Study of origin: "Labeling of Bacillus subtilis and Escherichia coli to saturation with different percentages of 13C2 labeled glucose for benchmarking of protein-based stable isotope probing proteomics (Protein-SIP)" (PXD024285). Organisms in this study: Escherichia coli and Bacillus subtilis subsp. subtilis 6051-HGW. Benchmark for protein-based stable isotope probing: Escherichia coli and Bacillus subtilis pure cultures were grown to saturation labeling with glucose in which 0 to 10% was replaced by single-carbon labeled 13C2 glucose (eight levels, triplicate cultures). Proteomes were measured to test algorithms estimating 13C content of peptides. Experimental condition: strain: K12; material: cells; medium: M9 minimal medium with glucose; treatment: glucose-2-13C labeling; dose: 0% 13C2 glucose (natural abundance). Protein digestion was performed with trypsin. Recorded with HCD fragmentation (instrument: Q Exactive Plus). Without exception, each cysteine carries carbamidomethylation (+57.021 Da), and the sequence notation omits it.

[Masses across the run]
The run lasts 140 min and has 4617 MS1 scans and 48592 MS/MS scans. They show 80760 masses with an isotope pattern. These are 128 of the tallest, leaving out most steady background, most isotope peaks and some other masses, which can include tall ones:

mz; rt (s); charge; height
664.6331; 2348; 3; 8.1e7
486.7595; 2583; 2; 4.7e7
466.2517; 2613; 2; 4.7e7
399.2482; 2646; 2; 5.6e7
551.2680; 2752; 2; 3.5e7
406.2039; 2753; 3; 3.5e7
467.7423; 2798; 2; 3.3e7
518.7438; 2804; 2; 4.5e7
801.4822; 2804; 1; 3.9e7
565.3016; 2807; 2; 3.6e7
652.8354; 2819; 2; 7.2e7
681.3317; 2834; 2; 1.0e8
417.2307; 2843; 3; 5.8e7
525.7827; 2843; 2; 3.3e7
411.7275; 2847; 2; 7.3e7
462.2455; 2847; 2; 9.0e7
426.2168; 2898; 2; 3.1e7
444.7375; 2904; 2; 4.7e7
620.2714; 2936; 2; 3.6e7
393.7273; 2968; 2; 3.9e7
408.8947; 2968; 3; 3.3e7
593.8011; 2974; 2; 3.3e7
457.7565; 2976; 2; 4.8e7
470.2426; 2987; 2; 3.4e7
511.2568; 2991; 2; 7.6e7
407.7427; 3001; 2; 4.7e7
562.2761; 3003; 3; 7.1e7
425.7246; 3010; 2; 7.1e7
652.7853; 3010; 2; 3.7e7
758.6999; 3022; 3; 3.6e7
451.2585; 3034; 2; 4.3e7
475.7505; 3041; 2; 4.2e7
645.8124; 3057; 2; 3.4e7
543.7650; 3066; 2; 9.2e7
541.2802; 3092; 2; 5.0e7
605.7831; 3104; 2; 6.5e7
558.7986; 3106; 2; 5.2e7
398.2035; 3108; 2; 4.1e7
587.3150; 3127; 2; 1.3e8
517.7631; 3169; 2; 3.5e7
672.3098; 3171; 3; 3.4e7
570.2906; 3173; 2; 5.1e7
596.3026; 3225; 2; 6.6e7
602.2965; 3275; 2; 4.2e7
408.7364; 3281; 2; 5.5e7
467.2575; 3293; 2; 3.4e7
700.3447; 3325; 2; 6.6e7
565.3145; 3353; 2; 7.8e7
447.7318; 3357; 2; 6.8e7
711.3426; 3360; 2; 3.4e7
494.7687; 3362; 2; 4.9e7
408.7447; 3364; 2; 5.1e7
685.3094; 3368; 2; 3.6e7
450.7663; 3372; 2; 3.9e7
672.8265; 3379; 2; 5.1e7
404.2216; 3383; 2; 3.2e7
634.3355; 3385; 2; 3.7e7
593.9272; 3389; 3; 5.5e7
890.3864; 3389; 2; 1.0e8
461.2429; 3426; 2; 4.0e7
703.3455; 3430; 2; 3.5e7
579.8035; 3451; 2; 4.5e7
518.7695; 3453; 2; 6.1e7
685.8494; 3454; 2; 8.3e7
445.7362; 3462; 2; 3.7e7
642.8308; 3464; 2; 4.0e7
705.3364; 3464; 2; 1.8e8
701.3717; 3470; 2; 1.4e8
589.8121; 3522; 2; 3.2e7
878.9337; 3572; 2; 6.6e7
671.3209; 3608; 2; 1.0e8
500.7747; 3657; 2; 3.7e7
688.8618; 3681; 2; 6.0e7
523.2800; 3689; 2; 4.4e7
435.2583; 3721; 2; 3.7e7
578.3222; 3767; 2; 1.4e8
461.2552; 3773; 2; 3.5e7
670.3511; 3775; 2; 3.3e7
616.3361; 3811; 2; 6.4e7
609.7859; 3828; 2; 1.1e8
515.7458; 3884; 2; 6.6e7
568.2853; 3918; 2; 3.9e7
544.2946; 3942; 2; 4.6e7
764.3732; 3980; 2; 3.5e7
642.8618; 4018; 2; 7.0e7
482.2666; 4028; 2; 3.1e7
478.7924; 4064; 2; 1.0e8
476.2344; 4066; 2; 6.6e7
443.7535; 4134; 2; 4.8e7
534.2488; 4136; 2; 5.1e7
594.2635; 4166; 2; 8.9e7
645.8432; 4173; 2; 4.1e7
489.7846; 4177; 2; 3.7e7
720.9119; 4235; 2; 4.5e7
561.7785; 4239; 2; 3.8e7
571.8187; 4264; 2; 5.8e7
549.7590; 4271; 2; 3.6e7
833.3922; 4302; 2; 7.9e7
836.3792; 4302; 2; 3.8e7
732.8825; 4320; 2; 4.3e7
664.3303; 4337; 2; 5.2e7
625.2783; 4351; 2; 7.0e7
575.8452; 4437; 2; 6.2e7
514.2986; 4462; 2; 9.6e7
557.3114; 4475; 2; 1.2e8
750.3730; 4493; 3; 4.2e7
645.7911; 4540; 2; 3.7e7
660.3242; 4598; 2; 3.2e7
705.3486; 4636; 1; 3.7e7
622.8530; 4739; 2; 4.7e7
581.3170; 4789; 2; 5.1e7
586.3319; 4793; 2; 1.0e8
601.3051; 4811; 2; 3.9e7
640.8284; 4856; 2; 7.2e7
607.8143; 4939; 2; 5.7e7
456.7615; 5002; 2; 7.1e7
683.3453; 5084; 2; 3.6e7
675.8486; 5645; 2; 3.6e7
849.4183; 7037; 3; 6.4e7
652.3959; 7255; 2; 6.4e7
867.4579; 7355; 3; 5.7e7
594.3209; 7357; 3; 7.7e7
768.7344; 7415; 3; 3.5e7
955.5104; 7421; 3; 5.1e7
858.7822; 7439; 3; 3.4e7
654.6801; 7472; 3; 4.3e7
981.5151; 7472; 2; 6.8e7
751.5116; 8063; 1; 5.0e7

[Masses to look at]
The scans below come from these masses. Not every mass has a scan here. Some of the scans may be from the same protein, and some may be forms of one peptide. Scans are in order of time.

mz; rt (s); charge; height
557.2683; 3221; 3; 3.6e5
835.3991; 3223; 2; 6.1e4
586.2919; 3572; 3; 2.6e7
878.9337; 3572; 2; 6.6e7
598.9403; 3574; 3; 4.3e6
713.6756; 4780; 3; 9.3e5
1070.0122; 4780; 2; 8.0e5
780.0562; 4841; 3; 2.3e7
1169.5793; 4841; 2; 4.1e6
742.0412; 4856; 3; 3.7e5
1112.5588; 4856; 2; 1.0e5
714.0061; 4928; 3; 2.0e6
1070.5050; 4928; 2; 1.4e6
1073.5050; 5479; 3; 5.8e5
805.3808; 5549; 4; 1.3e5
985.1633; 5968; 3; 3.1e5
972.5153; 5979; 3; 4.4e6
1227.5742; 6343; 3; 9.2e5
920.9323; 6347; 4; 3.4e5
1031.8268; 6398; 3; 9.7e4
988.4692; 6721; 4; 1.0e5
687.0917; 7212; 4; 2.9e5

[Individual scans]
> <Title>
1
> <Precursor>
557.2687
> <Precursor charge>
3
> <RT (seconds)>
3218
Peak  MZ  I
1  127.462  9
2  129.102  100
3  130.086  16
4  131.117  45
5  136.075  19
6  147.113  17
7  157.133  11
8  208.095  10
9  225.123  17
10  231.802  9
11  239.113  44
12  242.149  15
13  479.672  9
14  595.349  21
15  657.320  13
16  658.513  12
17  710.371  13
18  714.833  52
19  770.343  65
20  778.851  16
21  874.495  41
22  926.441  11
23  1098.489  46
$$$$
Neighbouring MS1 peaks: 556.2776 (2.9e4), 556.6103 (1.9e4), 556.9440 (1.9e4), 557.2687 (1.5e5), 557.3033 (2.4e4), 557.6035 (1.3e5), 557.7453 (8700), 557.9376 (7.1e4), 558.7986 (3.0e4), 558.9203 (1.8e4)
Matched peaks: y1 +K at 147.113; y5 at 595.349; y6 +D at 710.371; y8 +DT at 926.441; y10 +GN(deam) at 1098.489; y12++ +SK at 657.320; y13++ +D at 714.833; y14++ +Q at 778.851; b2 +LQ at 242.149; y1-H2O at 129.102; y1-NH3 at 130.086; y14-NH3++ at 770.343; b2-NH3 at 225.123; immonium Y at 136.075
Assignment: LQDSKGN(deam)DTDTYALK, probable, 95%
From: Flagellin (fliC, P04949)

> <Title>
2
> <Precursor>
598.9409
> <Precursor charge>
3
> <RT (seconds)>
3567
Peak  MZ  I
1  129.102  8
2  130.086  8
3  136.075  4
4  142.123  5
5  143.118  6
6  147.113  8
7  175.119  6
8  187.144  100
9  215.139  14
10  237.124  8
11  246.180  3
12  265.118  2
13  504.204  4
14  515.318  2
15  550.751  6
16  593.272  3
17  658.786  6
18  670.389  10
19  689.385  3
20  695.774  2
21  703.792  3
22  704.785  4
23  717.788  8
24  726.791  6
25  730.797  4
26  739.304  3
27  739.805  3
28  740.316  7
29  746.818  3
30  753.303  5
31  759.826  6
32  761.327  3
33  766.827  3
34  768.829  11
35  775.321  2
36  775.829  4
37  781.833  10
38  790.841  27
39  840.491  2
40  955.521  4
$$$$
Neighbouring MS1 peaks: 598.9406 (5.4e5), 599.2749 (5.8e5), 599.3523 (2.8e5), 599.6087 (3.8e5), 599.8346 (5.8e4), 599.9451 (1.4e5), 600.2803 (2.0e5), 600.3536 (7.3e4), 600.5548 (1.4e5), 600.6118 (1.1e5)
Matched peaks: y1 +K at 147.113; y2 +V at 246.180; y5 +PTA at 515.318; y7 +SS at 689.385; y14++ at 658.786; y15++ +Y at 740.316; y16++ +T at 790.841; b2 +TI at 215.139; y1-H2O at 129.102; y1-NH3 at 130.086; y16-H2O++ at 781.833; a2 at 187.144; prec-NH3+++ at 593.272; internal-TY-CO at 237.124; internal-TY at 265.118; immonium Y at 136.075
Assignment: TITYTDSSGAASSPTAVK and a calcium ion in place of two protons (+37.947 Da), position not fixed by the fragments, possible, 40%
From: Flagellin (fliC, P04949), if the peptide is right

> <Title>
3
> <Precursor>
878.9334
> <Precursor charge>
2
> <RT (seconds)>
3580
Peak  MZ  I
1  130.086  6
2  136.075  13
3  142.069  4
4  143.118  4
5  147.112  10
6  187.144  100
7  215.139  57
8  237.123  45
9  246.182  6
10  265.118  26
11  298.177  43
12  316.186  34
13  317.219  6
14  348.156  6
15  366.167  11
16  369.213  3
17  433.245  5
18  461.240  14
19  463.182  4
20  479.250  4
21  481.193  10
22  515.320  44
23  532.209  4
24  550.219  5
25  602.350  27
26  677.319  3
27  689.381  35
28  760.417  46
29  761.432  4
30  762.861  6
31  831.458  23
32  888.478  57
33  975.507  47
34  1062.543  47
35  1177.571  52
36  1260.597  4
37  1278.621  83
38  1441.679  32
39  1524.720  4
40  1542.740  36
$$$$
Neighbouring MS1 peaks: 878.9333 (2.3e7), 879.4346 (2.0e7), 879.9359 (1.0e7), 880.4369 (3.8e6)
Matched peaks: y1 +K at 147.112; y2 +V at 246.182; y3 +A at 317.219; y5 +PT at 515.320; y6 +S at 602.350; y7 +S at 689.381; y8 +A at 760.417; y9 +A at 831.458; y10 +G at 888.478; y11 +S at 975.507; y12 +S at 1062.543; y13 +D at 1177.571; y14 +T at 1278.621; y15 +Y at 1441.679; y16 +T at 1542.740; b2 +TI at 215.139; b3 +T at 316.186; b4 +Y at 479.250; y1-NH3 at 130.086; y14-H2O at 1260.597; y16-H2O at 1524.720; y16-H2O++ at 762.861; b3-H2O at 298.177; b4-H2O at 461.240; b6-H2O at 677.319; a2 at 187.144; internal-TY-CO at 237.123; internal-TY at 265.118; internal-TYT-H2O at 348.156; internal-TYT at 366.167; internal-PTAV at 369.213; internal-TYTD at 481.193; immonium Y at 136.075
Assignment: TITYTDSSGAASSPTAVK, confident, 99%
From: Flagellin (fliC, P04949)

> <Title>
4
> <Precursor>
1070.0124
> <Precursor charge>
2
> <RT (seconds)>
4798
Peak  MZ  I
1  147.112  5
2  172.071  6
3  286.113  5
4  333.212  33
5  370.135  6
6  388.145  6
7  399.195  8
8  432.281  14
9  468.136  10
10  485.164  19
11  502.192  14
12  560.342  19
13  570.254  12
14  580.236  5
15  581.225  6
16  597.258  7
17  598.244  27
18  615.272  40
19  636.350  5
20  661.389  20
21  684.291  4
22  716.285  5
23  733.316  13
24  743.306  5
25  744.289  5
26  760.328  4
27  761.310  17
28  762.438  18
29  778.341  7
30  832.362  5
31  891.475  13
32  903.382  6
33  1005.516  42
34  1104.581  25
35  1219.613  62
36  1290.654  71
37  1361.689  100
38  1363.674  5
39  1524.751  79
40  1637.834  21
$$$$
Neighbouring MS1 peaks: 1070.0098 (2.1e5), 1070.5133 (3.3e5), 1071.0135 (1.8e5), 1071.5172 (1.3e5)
Matched peaks: y1 +K at 147.112; y3 +SV at 333.212; y4 +V at 432.281; y6 +GA at 560.342; y7 +T at 661.389; y8 +T at 762.438; y9 +E at 891.475; y10 +N at 1005.516; y11 +V at 1104.581; y12 +D at 1219.613; y13 +A at 1290.654; y14 +A at 1361.689; y15 +Y at 1524.751; y16 +L at 1637.834; b4 at 388.145; b5 +N at 502.192; b6 +L at 615.272; b7 +Y at 778.341; b4-H2O at 370.135; b5-NH3 at 485.164; b6-H2O at 597.258; b6-NH3 at 598.244; b7-H2O at 760.328; b7-NH3 at 761.310; b9-NH3 at 903.382; internal-NG at 172.071; internal-NGN at 286.113; internal-NGNL at 399.195
Assignment: DTNGNLYAADVNETTGAVSVK, confident, 99%
From: Flagellin (fliC, P04949)

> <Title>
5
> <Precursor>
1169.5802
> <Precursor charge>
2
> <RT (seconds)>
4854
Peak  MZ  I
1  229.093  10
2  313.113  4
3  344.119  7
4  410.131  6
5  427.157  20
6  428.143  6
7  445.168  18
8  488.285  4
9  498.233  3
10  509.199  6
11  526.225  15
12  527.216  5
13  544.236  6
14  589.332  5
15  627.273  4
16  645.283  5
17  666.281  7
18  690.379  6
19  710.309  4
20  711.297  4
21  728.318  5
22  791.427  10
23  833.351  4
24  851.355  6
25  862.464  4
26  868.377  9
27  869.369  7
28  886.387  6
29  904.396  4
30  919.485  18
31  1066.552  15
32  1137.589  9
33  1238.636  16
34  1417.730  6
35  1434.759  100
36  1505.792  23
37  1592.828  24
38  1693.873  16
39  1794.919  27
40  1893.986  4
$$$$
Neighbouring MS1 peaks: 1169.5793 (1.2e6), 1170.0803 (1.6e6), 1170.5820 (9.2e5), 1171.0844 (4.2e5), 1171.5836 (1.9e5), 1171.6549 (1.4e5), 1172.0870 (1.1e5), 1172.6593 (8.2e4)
Matched peaks: y4 at 488.285; y5 +T at 589.332; y6 +T at 690.379; y7 +T at 791.427; y8 +A at 862.464; y9 +G at 919.485; y10 +F at 1066.552; y11 +A at 1137.589; y12 +T at 1238.636; y14 +PV at 1434.759; y15 +A at 1505.792; y16 +S at 1592.828; y17 +T at 1693.873; y18 +T at 1794.919; y19 +V at 1893.986; b2 +NN at 229.093; b3 +D at 344.119; b4 +T at 445.168; b5 +V at 544.236; b6 +T at 645.283; b9 +TSA at 904.396; y14-NH3 at 1417.730; b4-H2O at 427.157; b4-NH3 at 428.143; b5-H2O at 526.225; b6-H2O at 627.273; b7-H2O at 728.318; b9-H2O at 886.387
Assignment: NNDTVTTSAPVTAFGATTTNNIK, confident, 99%
From: Flagellin (fliC, P04949)

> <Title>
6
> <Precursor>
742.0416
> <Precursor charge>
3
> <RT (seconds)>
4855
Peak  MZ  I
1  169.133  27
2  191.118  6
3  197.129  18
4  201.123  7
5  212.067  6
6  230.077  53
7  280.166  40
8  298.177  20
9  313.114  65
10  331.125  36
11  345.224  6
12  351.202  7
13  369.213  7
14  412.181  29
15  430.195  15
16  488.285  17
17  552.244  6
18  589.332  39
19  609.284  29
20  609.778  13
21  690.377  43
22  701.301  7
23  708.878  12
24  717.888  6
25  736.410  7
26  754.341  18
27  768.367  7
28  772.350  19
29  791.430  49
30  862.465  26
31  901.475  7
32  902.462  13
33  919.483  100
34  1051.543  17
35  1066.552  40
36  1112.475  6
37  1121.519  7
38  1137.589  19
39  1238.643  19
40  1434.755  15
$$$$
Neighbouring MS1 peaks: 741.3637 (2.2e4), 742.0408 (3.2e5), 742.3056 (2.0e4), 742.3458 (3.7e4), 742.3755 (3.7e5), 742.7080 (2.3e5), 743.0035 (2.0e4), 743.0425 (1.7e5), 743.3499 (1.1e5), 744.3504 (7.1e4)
Against scan 5, the neutral mass is about 114.04 Da lighter. Recurring here: scan 5's y6, y7, y8, y9, y10, y11, y12 and y14. Moved by the same mass: scan 5's b3 to 230.077 (b2 here), b4 to 331.125 (b3 here), b5 to 430.195 (b4 here).
Matched peaks: y4 at 488.285; y5 +T at 589.332; y6 +T at 690.377; y7 +T at 791.430; y8 +A at 862.465; y9 +G at 919.483; y10 +F at 1066.552; y11 +A at 1137.589; y12 +T at 1238.643; y14 +PV at 1434.755; y14++ at 717.888; b2 +ND at 230.077; b3 +T at 331.125; b4 +V at 430.195; y9-H2O at 901.475; y9-NH3 at 902.462; y14-H2O++ at 708.878; b2-H2O at 212.067; b3-H2O at 313.114; b4-H2O at 412.181; b7-H2O at 701.301; b8-H2O at 772.350; internal-PV-CO at 169.133; internal-PV at 197.129; internal-TV at 201.123; internal-PVT-H2O at 280.166; internal-PVT at 298.177; internal-APVT at 369.213
Assignment: NDTVTTSAPVTAFGATTTNNIK, confident, 99%
From: Flagellin (fliC, P04949)

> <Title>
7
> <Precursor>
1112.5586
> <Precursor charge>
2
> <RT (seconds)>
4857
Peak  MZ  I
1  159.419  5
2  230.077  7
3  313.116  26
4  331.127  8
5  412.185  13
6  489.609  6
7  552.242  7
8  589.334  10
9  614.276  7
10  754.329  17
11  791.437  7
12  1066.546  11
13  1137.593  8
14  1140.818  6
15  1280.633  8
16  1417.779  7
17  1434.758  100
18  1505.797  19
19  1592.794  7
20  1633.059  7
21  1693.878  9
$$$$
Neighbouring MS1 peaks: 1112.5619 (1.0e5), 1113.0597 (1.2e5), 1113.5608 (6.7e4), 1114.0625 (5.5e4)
The same neutral mass as scan 6, at another charge and at about the same time. Shared peaks include scan 6's b2, b3, y5, y7, y10, y11 and y14.
Matched peaks: y5 at 589.334; y7 +TT at 791.437; y10 +FGA at 1066.546; y11 +A at 1137.593; y14 +PVT at 1434.758; y15 +A at 1505.797; y17 +TS at 1693.878; b2 +ND at 230.077; b3 +T at 331.127; b3-H2O at 313.116; b4-H2O at 412.185; b6-H2O at 614.276
Assignment: NDTVTTSAPVTAFGATTTNNIK, probable, 90%
From: Flagellin (fliC, P04949)

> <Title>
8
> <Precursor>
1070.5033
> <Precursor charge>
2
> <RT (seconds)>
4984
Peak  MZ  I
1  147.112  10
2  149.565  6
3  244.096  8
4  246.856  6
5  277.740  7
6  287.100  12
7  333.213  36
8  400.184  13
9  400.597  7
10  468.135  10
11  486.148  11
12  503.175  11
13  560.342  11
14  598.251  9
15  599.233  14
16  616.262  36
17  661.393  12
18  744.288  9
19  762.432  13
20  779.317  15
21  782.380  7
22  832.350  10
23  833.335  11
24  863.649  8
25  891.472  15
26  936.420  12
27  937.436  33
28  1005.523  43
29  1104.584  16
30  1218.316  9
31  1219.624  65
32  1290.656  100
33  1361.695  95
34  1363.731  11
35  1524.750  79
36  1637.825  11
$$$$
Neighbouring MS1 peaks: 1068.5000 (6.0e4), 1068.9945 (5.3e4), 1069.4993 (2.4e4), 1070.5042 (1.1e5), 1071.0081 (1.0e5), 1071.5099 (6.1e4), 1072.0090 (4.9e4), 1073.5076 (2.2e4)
Compared with scan 4, the neutral mass is about 0.98 Da heavier. Recurring here: scan 4's y9, y10, y11, y12, y13, y14, y15 and y16. Shifted by that mass: that scan's b5 to 503.175, b6 to 616.262, b7 to 779.317.
Matched peaks: y1 +K at 147.112; y3 +SV at 333.213; y6 +GAV at 560.342; y7 +T at 661.393; y8 +T at 762.432; y9 +E at 891.472; y10 +N at 1005.523; y11 +V at 1104.584; y12 +D at 1219.624; y13 +A at 1290.656; y14 +A at 1361.695; y15 +Y at 1524.750; y16 +L at 1637.825; b5 at 503.175; b6 +L at 616.262; b7 +Y at 779.317; b5-NH3 at 486.148; b6-H2O at 598.251; b6-NH3 at 599.233; b8-H2O at 832.350; b8-NH3 at 833.335; internal-N(deam)GN at 287.100; internal-N(deam)GNL at 400.184
Assignment: DTN(deam)GNLYAADVNETTGAVSVK, probable, 90%
From: Flagellin (fliC, P04949)

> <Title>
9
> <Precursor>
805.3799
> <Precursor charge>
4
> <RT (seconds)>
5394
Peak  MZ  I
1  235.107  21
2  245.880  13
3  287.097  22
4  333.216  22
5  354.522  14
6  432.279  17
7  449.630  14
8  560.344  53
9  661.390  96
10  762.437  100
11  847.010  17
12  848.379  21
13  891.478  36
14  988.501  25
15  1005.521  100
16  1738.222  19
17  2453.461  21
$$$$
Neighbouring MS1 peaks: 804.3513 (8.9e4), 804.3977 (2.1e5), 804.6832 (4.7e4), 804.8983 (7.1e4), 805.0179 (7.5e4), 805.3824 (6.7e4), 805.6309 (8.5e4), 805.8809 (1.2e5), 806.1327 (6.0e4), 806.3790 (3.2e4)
Against scan 8, this peptide measures about 1078.50 Da heavier. The peaks in common include that scan's y3, y6, y7, y8, y9 and y10.
Matched peaks: y3 +SVK at 333.216; y4 +V at 432.279; y6 +GA at 560.344; y7 +T at 661.390; y8 +T at 762.437; y9 +E at 891.478; y10 +N at 1005.521; b3 +GND at 287.097; y10-NH3 at 988.501; internal-YA at 235.107
Assignment: GNDTDTYALKDTN(deam)GNLYAADVNETTGAVSVK, likely, 70%; else GNDTDTYALKDTNGN(deam)LYAADVNETTGAVSVK, unlikely, 15%
From: Flagellin (fliC, P04949)

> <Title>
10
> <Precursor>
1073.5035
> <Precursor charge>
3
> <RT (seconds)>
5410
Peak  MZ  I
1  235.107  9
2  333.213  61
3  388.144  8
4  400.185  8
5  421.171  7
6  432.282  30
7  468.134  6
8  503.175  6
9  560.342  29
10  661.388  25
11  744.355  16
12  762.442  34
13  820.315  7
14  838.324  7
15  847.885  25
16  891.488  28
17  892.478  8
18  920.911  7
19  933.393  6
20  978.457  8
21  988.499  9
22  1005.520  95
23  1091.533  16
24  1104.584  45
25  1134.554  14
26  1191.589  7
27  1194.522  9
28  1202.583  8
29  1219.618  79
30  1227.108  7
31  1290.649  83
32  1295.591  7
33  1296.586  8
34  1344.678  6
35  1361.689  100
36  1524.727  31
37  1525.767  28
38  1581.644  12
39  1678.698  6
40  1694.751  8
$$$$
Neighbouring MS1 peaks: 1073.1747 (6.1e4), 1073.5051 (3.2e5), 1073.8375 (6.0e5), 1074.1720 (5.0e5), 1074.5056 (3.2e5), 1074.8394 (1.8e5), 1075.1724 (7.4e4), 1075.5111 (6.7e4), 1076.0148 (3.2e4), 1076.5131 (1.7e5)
Compared with scan 8, the neutral mass is about 1078.50 Da heavier. Shared peaks include scan 8's y8, y9, y10, y11, y12, y13, y14 and y15. Shifted by that mass: that scan's b5 to 1581.644 (b15 here), b6 to 1694.751 (b16 here).
Matched peaks: y3 +SVK at 333.213; y4 +V at 432.282; y6 +GA at 560.342; y7 +T at 661.388; y8 +T at 762.442; y9 +E at 891.488; y10 +N at 1005.520; y11 +V at 1104.584; y12 +D at 1219.618; y13 +A at 1290.649; y14 +A at 1361.689; y15 +Y at 1524.727; y22++ at 1134.554; b4 at 388.144; b5 +D at 503.175; b8 +TYA at 838.324; b11 +LKD at 1194.522; b12 +T at 1295.591; b15 +N(deam)GN at 1581.644; b16 +L at 1694.751; b16++ at 847.885; y10-NH3 at 988.499; y12-NH3 at 1202.583; y14-NH3 at 1344.678; b8-H2O at 820.315; b9-H2O at 933.393; b17-NH3++ at 920.911; internal-YA at 235.107; internal-N(deam)GNL at 400.185; internal-YAAD at 421.171; b12 isotope at 1296.586
Assignment: GNDTDTYALKDTN(deam)GNLYAADVNETTGAVSVK, likely, 80%; else GNDTDTYALKDTNGN(deam)LYAADVNETTGAVSVK, unlikely, 15%
The fragments leave the site open.
From: Flagellin (fliC, P04949)

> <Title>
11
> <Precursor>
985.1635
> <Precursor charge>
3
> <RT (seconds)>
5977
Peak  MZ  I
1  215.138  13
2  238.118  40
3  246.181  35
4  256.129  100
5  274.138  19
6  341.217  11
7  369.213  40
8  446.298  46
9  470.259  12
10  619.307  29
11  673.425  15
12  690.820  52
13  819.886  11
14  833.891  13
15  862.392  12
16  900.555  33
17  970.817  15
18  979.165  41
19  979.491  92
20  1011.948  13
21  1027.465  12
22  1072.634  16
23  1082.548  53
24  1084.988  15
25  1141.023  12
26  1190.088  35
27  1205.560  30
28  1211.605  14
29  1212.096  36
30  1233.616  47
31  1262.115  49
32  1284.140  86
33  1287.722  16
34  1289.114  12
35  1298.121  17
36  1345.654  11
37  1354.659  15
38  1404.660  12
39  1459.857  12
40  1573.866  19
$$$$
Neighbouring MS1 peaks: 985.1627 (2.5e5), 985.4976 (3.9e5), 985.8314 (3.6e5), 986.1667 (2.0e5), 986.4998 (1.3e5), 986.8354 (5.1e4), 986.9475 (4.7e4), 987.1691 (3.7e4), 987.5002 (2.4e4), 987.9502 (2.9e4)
Matched peaks: y2 +VK at 246.181; y4 +SL at 446.298; y7 +GAV at 673.425; y9 +NL at 900.555; y11 +TA at 1072.634; y14 +GSA at 1287.722; y17 +NTA at 1573.866; y22++ at 1082.548; y25++ +GGT at 1190.088; y26++ +S at 1233.616; y27++ +T at 1284.140; b3 +ATT at 274.138; y4-NH3++ at 215.138; b3-H2O at 256.129; b4-H2O at 369.213; b5-H2O at 470.259; prec-H2O+++ at 979.165; prec-NH3+++ at 979.491; internal-VQI at 341.217
Assignment: ATTITSGGTPVQIDNTAGSATANLGAVSLVK with a calcium ion in place of two protons (+37.947 Da) (unlocalised), possible, 40%
From: Flagellin (fliC, P04949), if the peptide is right

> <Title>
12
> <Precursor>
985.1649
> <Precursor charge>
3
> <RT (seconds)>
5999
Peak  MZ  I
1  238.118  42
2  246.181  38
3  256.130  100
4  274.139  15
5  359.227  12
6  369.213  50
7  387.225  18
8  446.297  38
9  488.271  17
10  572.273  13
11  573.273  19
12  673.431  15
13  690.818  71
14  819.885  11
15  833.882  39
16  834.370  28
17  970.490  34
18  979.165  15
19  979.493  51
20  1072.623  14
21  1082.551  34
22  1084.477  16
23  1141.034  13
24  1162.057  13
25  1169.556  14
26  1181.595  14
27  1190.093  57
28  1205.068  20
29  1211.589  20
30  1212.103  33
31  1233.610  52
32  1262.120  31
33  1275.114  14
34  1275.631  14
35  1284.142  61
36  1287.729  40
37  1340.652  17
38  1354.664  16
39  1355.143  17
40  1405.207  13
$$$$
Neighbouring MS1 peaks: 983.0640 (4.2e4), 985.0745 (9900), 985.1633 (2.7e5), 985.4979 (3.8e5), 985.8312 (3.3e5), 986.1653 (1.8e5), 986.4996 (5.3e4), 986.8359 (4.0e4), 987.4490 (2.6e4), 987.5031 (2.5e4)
Matched peaks: y2 +VK at 246.181; y4 +SL at 446.297; y7 +GAV at 673.431; y14 at 1287.729; y22++ at 1082.551; y25++ +GGT at 1190.093; y26++ +S at 1233.610; y27++ +T at 1284.142; b3 +ATT at 274.139; b4 +I at 387.225; b5 +T at 488.271; y25-NH3++ at 1181.595; y27-NH3++ at 1275.631; b3-H2O at 256.130; b4-H2O at 369.213; a4 at 359.227; prec-H2O+++ at 979.165; prec-NH3+++ at 979.493
Assignment: ATTITSGGTPVQIDNTAGSATANLGAVSLVK + a calcium ion in place of two protons (+37.947 Da) (site open), possible, 40%
From: Flagellin (fliC, P04949), if the peptide is right

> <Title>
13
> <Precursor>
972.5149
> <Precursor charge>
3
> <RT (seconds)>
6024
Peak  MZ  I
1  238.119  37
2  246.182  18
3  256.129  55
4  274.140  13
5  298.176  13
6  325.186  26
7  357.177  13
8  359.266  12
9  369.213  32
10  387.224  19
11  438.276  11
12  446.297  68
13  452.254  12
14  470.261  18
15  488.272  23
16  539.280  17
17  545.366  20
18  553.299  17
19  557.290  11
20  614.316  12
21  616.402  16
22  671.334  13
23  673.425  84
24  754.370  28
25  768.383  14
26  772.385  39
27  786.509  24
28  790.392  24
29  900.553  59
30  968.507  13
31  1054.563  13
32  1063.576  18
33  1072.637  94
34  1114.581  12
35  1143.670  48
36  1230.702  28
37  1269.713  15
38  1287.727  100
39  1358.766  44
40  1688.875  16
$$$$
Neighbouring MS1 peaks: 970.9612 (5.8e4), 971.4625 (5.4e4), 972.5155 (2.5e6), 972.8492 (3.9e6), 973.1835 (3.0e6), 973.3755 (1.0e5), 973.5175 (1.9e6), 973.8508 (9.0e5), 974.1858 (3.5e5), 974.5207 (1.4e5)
Matched peaks: y2 +VK at 246.182; y3 +L at 359.266; y4 +S at 446.297; y5 +V at 545.366; y6 +A at 616.402; y7 +G at 673.425; y8 +L at 786.509; y9 +N at 900.553; y11 +TA at 1072.637; y12 +A at 1143.670; y13 +S at 1230.702; y14 +G at 1287.727; y15 +A at 1358.766; y18 +DNT at 1688.875; y22++ at 1063.576; b3 +ATT at 274.140; b4 +I at 387.224; b5 +T at 488.272; b9 at 790.392; b12 +PVQ at 1114.581; y14-H2O at 1269.713; y22-H2O++ at 1054.563; b3-H2O at 256.129; b4-H2O at 369.213; b5-H2O at 470.261; b6-H2O at 557.290; b7-H2O at 614.316; b8-H2O at 671.334; b9-H2O at 772.385; b11-H2O at 968.507; internal-TPV at 298.176; internal-PVQ at 325.186; internal-QID at 357.177; internal-PVQID at 553.299
Assignment: ATTITSGGTPVQIDNTAGSATANLGAVSLVK, confident, 99%
From: Flagellin (fliC, P04949)

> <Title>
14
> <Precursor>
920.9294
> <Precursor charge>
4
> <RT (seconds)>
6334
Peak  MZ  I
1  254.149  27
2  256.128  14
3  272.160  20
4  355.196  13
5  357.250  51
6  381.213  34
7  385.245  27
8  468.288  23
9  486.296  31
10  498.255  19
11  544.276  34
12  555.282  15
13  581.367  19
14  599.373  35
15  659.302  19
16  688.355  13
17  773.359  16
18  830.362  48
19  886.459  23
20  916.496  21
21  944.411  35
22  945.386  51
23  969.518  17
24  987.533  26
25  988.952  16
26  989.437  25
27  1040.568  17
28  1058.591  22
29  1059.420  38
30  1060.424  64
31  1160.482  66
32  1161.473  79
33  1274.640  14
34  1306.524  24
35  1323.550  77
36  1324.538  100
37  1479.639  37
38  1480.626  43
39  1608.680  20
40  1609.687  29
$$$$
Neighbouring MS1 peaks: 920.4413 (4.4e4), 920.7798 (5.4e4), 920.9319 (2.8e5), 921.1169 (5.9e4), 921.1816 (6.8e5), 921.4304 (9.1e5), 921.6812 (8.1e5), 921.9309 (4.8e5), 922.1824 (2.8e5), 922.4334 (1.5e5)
Matched peaks: y3 +YAK at 381.213; y4 +Y at 544.276; y5 +D at 659.302; y7 +GN at 830.362; y8 +N at 944.411; y10 +TD at 1160.482; y11 +Y at 1323.550; y13 +GV at 1479.639; y14 +E at 1608.680; y18++ at 988.952; b3 +LTG at 272.160; b4 +I at 385.245; b5 +T at 486.296; b6 +L at 599.373; b9 +STE at 916.496; b10 +A at 987.533; b13 +ATD at 1274.640; y11-NH3 at 1306.524; b3-H2O at 254.149; b6-H2O at 581.367; b10-H2O at 969.518; b11-H2O at 1040.568; a4 at 357.250; internal-PAS at 256.128; internal-PASIE at 498.255; y14 isotope at 1609.687
Assignment: LTGITLSTEAATDTGGTNPASIEGVYTDNGNDYYAK, confident, 99%
From: Flagellin (fliC, P04949)

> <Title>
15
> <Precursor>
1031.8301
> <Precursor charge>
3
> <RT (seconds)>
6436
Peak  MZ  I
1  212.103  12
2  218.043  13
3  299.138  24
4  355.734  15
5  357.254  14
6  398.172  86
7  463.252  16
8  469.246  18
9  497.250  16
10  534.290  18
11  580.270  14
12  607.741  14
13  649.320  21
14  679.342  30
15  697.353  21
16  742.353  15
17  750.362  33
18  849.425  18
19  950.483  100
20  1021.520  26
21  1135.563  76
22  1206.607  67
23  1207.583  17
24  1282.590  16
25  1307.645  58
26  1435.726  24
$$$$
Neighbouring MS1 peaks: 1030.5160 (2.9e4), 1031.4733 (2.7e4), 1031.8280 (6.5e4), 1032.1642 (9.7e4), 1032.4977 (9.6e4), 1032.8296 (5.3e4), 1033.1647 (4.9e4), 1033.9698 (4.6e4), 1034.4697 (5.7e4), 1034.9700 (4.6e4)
Matched peaks: y4 at 463.252; y5 +A at 534.290; y6 +D at 649.320; y7 +T at 750.362; y8 +V at 849.425; y9 +T at 950.483; y10 +A at 1021.520; y11 +N at 1135.563; y12 +A at 1206.607; y13 +T at 1307.645; y15 +GA at 1435.726; b3 +YYA at 398.172; b6 +VTV at 697.353; b5-H2O at 580.270; b6-H2O at 679.342; a2 at 299.138
Assignment: YYAVTVANDGTVTMATGATANATVTDANTTK, probable, 90%
From: Flagellin (fliC, P04949)

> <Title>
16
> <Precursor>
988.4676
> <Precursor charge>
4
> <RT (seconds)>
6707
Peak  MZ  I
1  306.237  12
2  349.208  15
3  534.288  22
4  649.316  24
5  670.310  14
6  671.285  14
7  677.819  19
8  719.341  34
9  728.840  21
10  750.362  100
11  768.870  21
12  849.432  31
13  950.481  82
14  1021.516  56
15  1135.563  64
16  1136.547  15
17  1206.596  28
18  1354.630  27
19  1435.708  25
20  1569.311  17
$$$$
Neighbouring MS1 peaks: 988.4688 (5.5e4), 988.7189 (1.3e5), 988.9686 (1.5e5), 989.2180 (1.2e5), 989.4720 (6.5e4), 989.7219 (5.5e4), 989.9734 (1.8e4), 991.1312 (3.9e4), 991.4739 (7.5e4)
Relative to scan 15, this peptide measures about 857.37 Da heavier. The peaks in common include that scan's y6, y7, y8, y9, y10, y11, y12 and y15.
Matched peaks: y3 +TTK at 349.208; y5 +AN at 534.288; y6 +D at 649.316; y7 +T at 750.362; y8 +V at 849.432; y9 +T at 950.481; y10 +A at 1021.516; y11 +N at 1135.563; y12 +A at 1206.596; y15 +GAT at 1435.708; b13 at 1354.630; b13++ at 677.819; b14-H2O++ at 719.341
Assignment: ITGGDNDGKYYAVTVANDGTVTMATGATANATVTDANTTK, probable, 90%
From: Flagellin (fliC, P04949)

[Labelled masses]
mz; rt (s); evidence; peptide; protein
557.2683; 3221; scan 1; LQDSKGN(deam)DTDTYALK; fliC
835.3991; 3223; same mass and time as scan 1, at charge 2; LQDSKGN(deam)DTDTYALK; fliC
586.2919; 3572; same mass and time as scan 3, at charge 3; TITYTDSSGAASSPTAVK; fliC
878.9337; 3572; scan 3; TITYTDSSGAASSPTAVK; fliC
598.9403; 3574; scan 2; TITYTDSSGAASSPTAVK with a calcium ion in place of two protons (+37.947 Da) (unlocalised) (only a guess); fliC, if the peptide is right
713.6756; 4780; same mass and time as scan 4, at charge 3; DTNGNLYAADVNETTGAVSVK; fliC
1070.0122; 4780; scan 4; DTNGNLYAADVNETTGAVSVK; fliC
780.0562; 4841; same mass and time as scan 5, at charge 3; NNDTVTTSAPVTAFGATTTNNIK; fliC
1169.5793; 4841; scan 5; NNDTVTTSAPVTAFGATTTNNIK; fliC
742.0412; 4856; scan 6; NDTVTTSAPVTAFGATTTNNIK; fliC
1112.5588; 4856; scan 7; NDTVTTSAPVTAFGATTTNNIK; fliC
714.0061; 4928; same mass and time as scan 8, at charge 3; DTN(deam)GNLYAADVNETTGAVSVK; fliC
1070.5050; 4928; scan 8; DTN(deam)GNLYAADVNETTGAVSVK; fliC
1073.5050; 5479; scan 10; GNDTDTYALKDTN(deam)GNLYAADVNETTGAVSVK (site uncertain); fliC
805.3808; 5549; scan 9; GNDTDTYALKDTN(deam)GNLYAADVNETTGAVSVK (uncertain); fliC
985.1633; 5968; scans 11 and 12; ATTITSGGTPVQIDNTAGSATANLGAVSLVK with a calcium ion in place of two protons (+37.947 Da); the site is not settled (only a guess); fliC, if the peptide is right
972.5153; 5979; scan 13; ATTITSGGTPVQIDNTAGSATANLGAVSLVK; fliC
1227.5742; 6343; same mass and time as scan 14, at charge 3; LTGITLSTEAATDTGGTNPASIEGVYTDNGNDYYAK; fliC
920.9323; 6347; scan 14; LTGITLSTEAATDTGGTNPASIEGVYTDNGNDYYAK; fliC
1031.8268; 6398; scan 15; YYAVTVANDGTVTMATGATANATVTDANTTK; fliC
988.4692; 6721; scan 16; ITGGDNDGKYYAVTVANDGTVTMATGATANATVTDANTTK; fliC
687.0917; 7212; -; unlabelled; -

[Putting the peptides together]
- Scans 1, 3, 4, 5, 6, 7, 8, 9, 10, 13, 14, 15 and 16: 10 peptides of Flagellin (fliC, P04949). These scans cover residues 177-360 of its 498 residues. Scans 2, 11 and 12 may belong here too.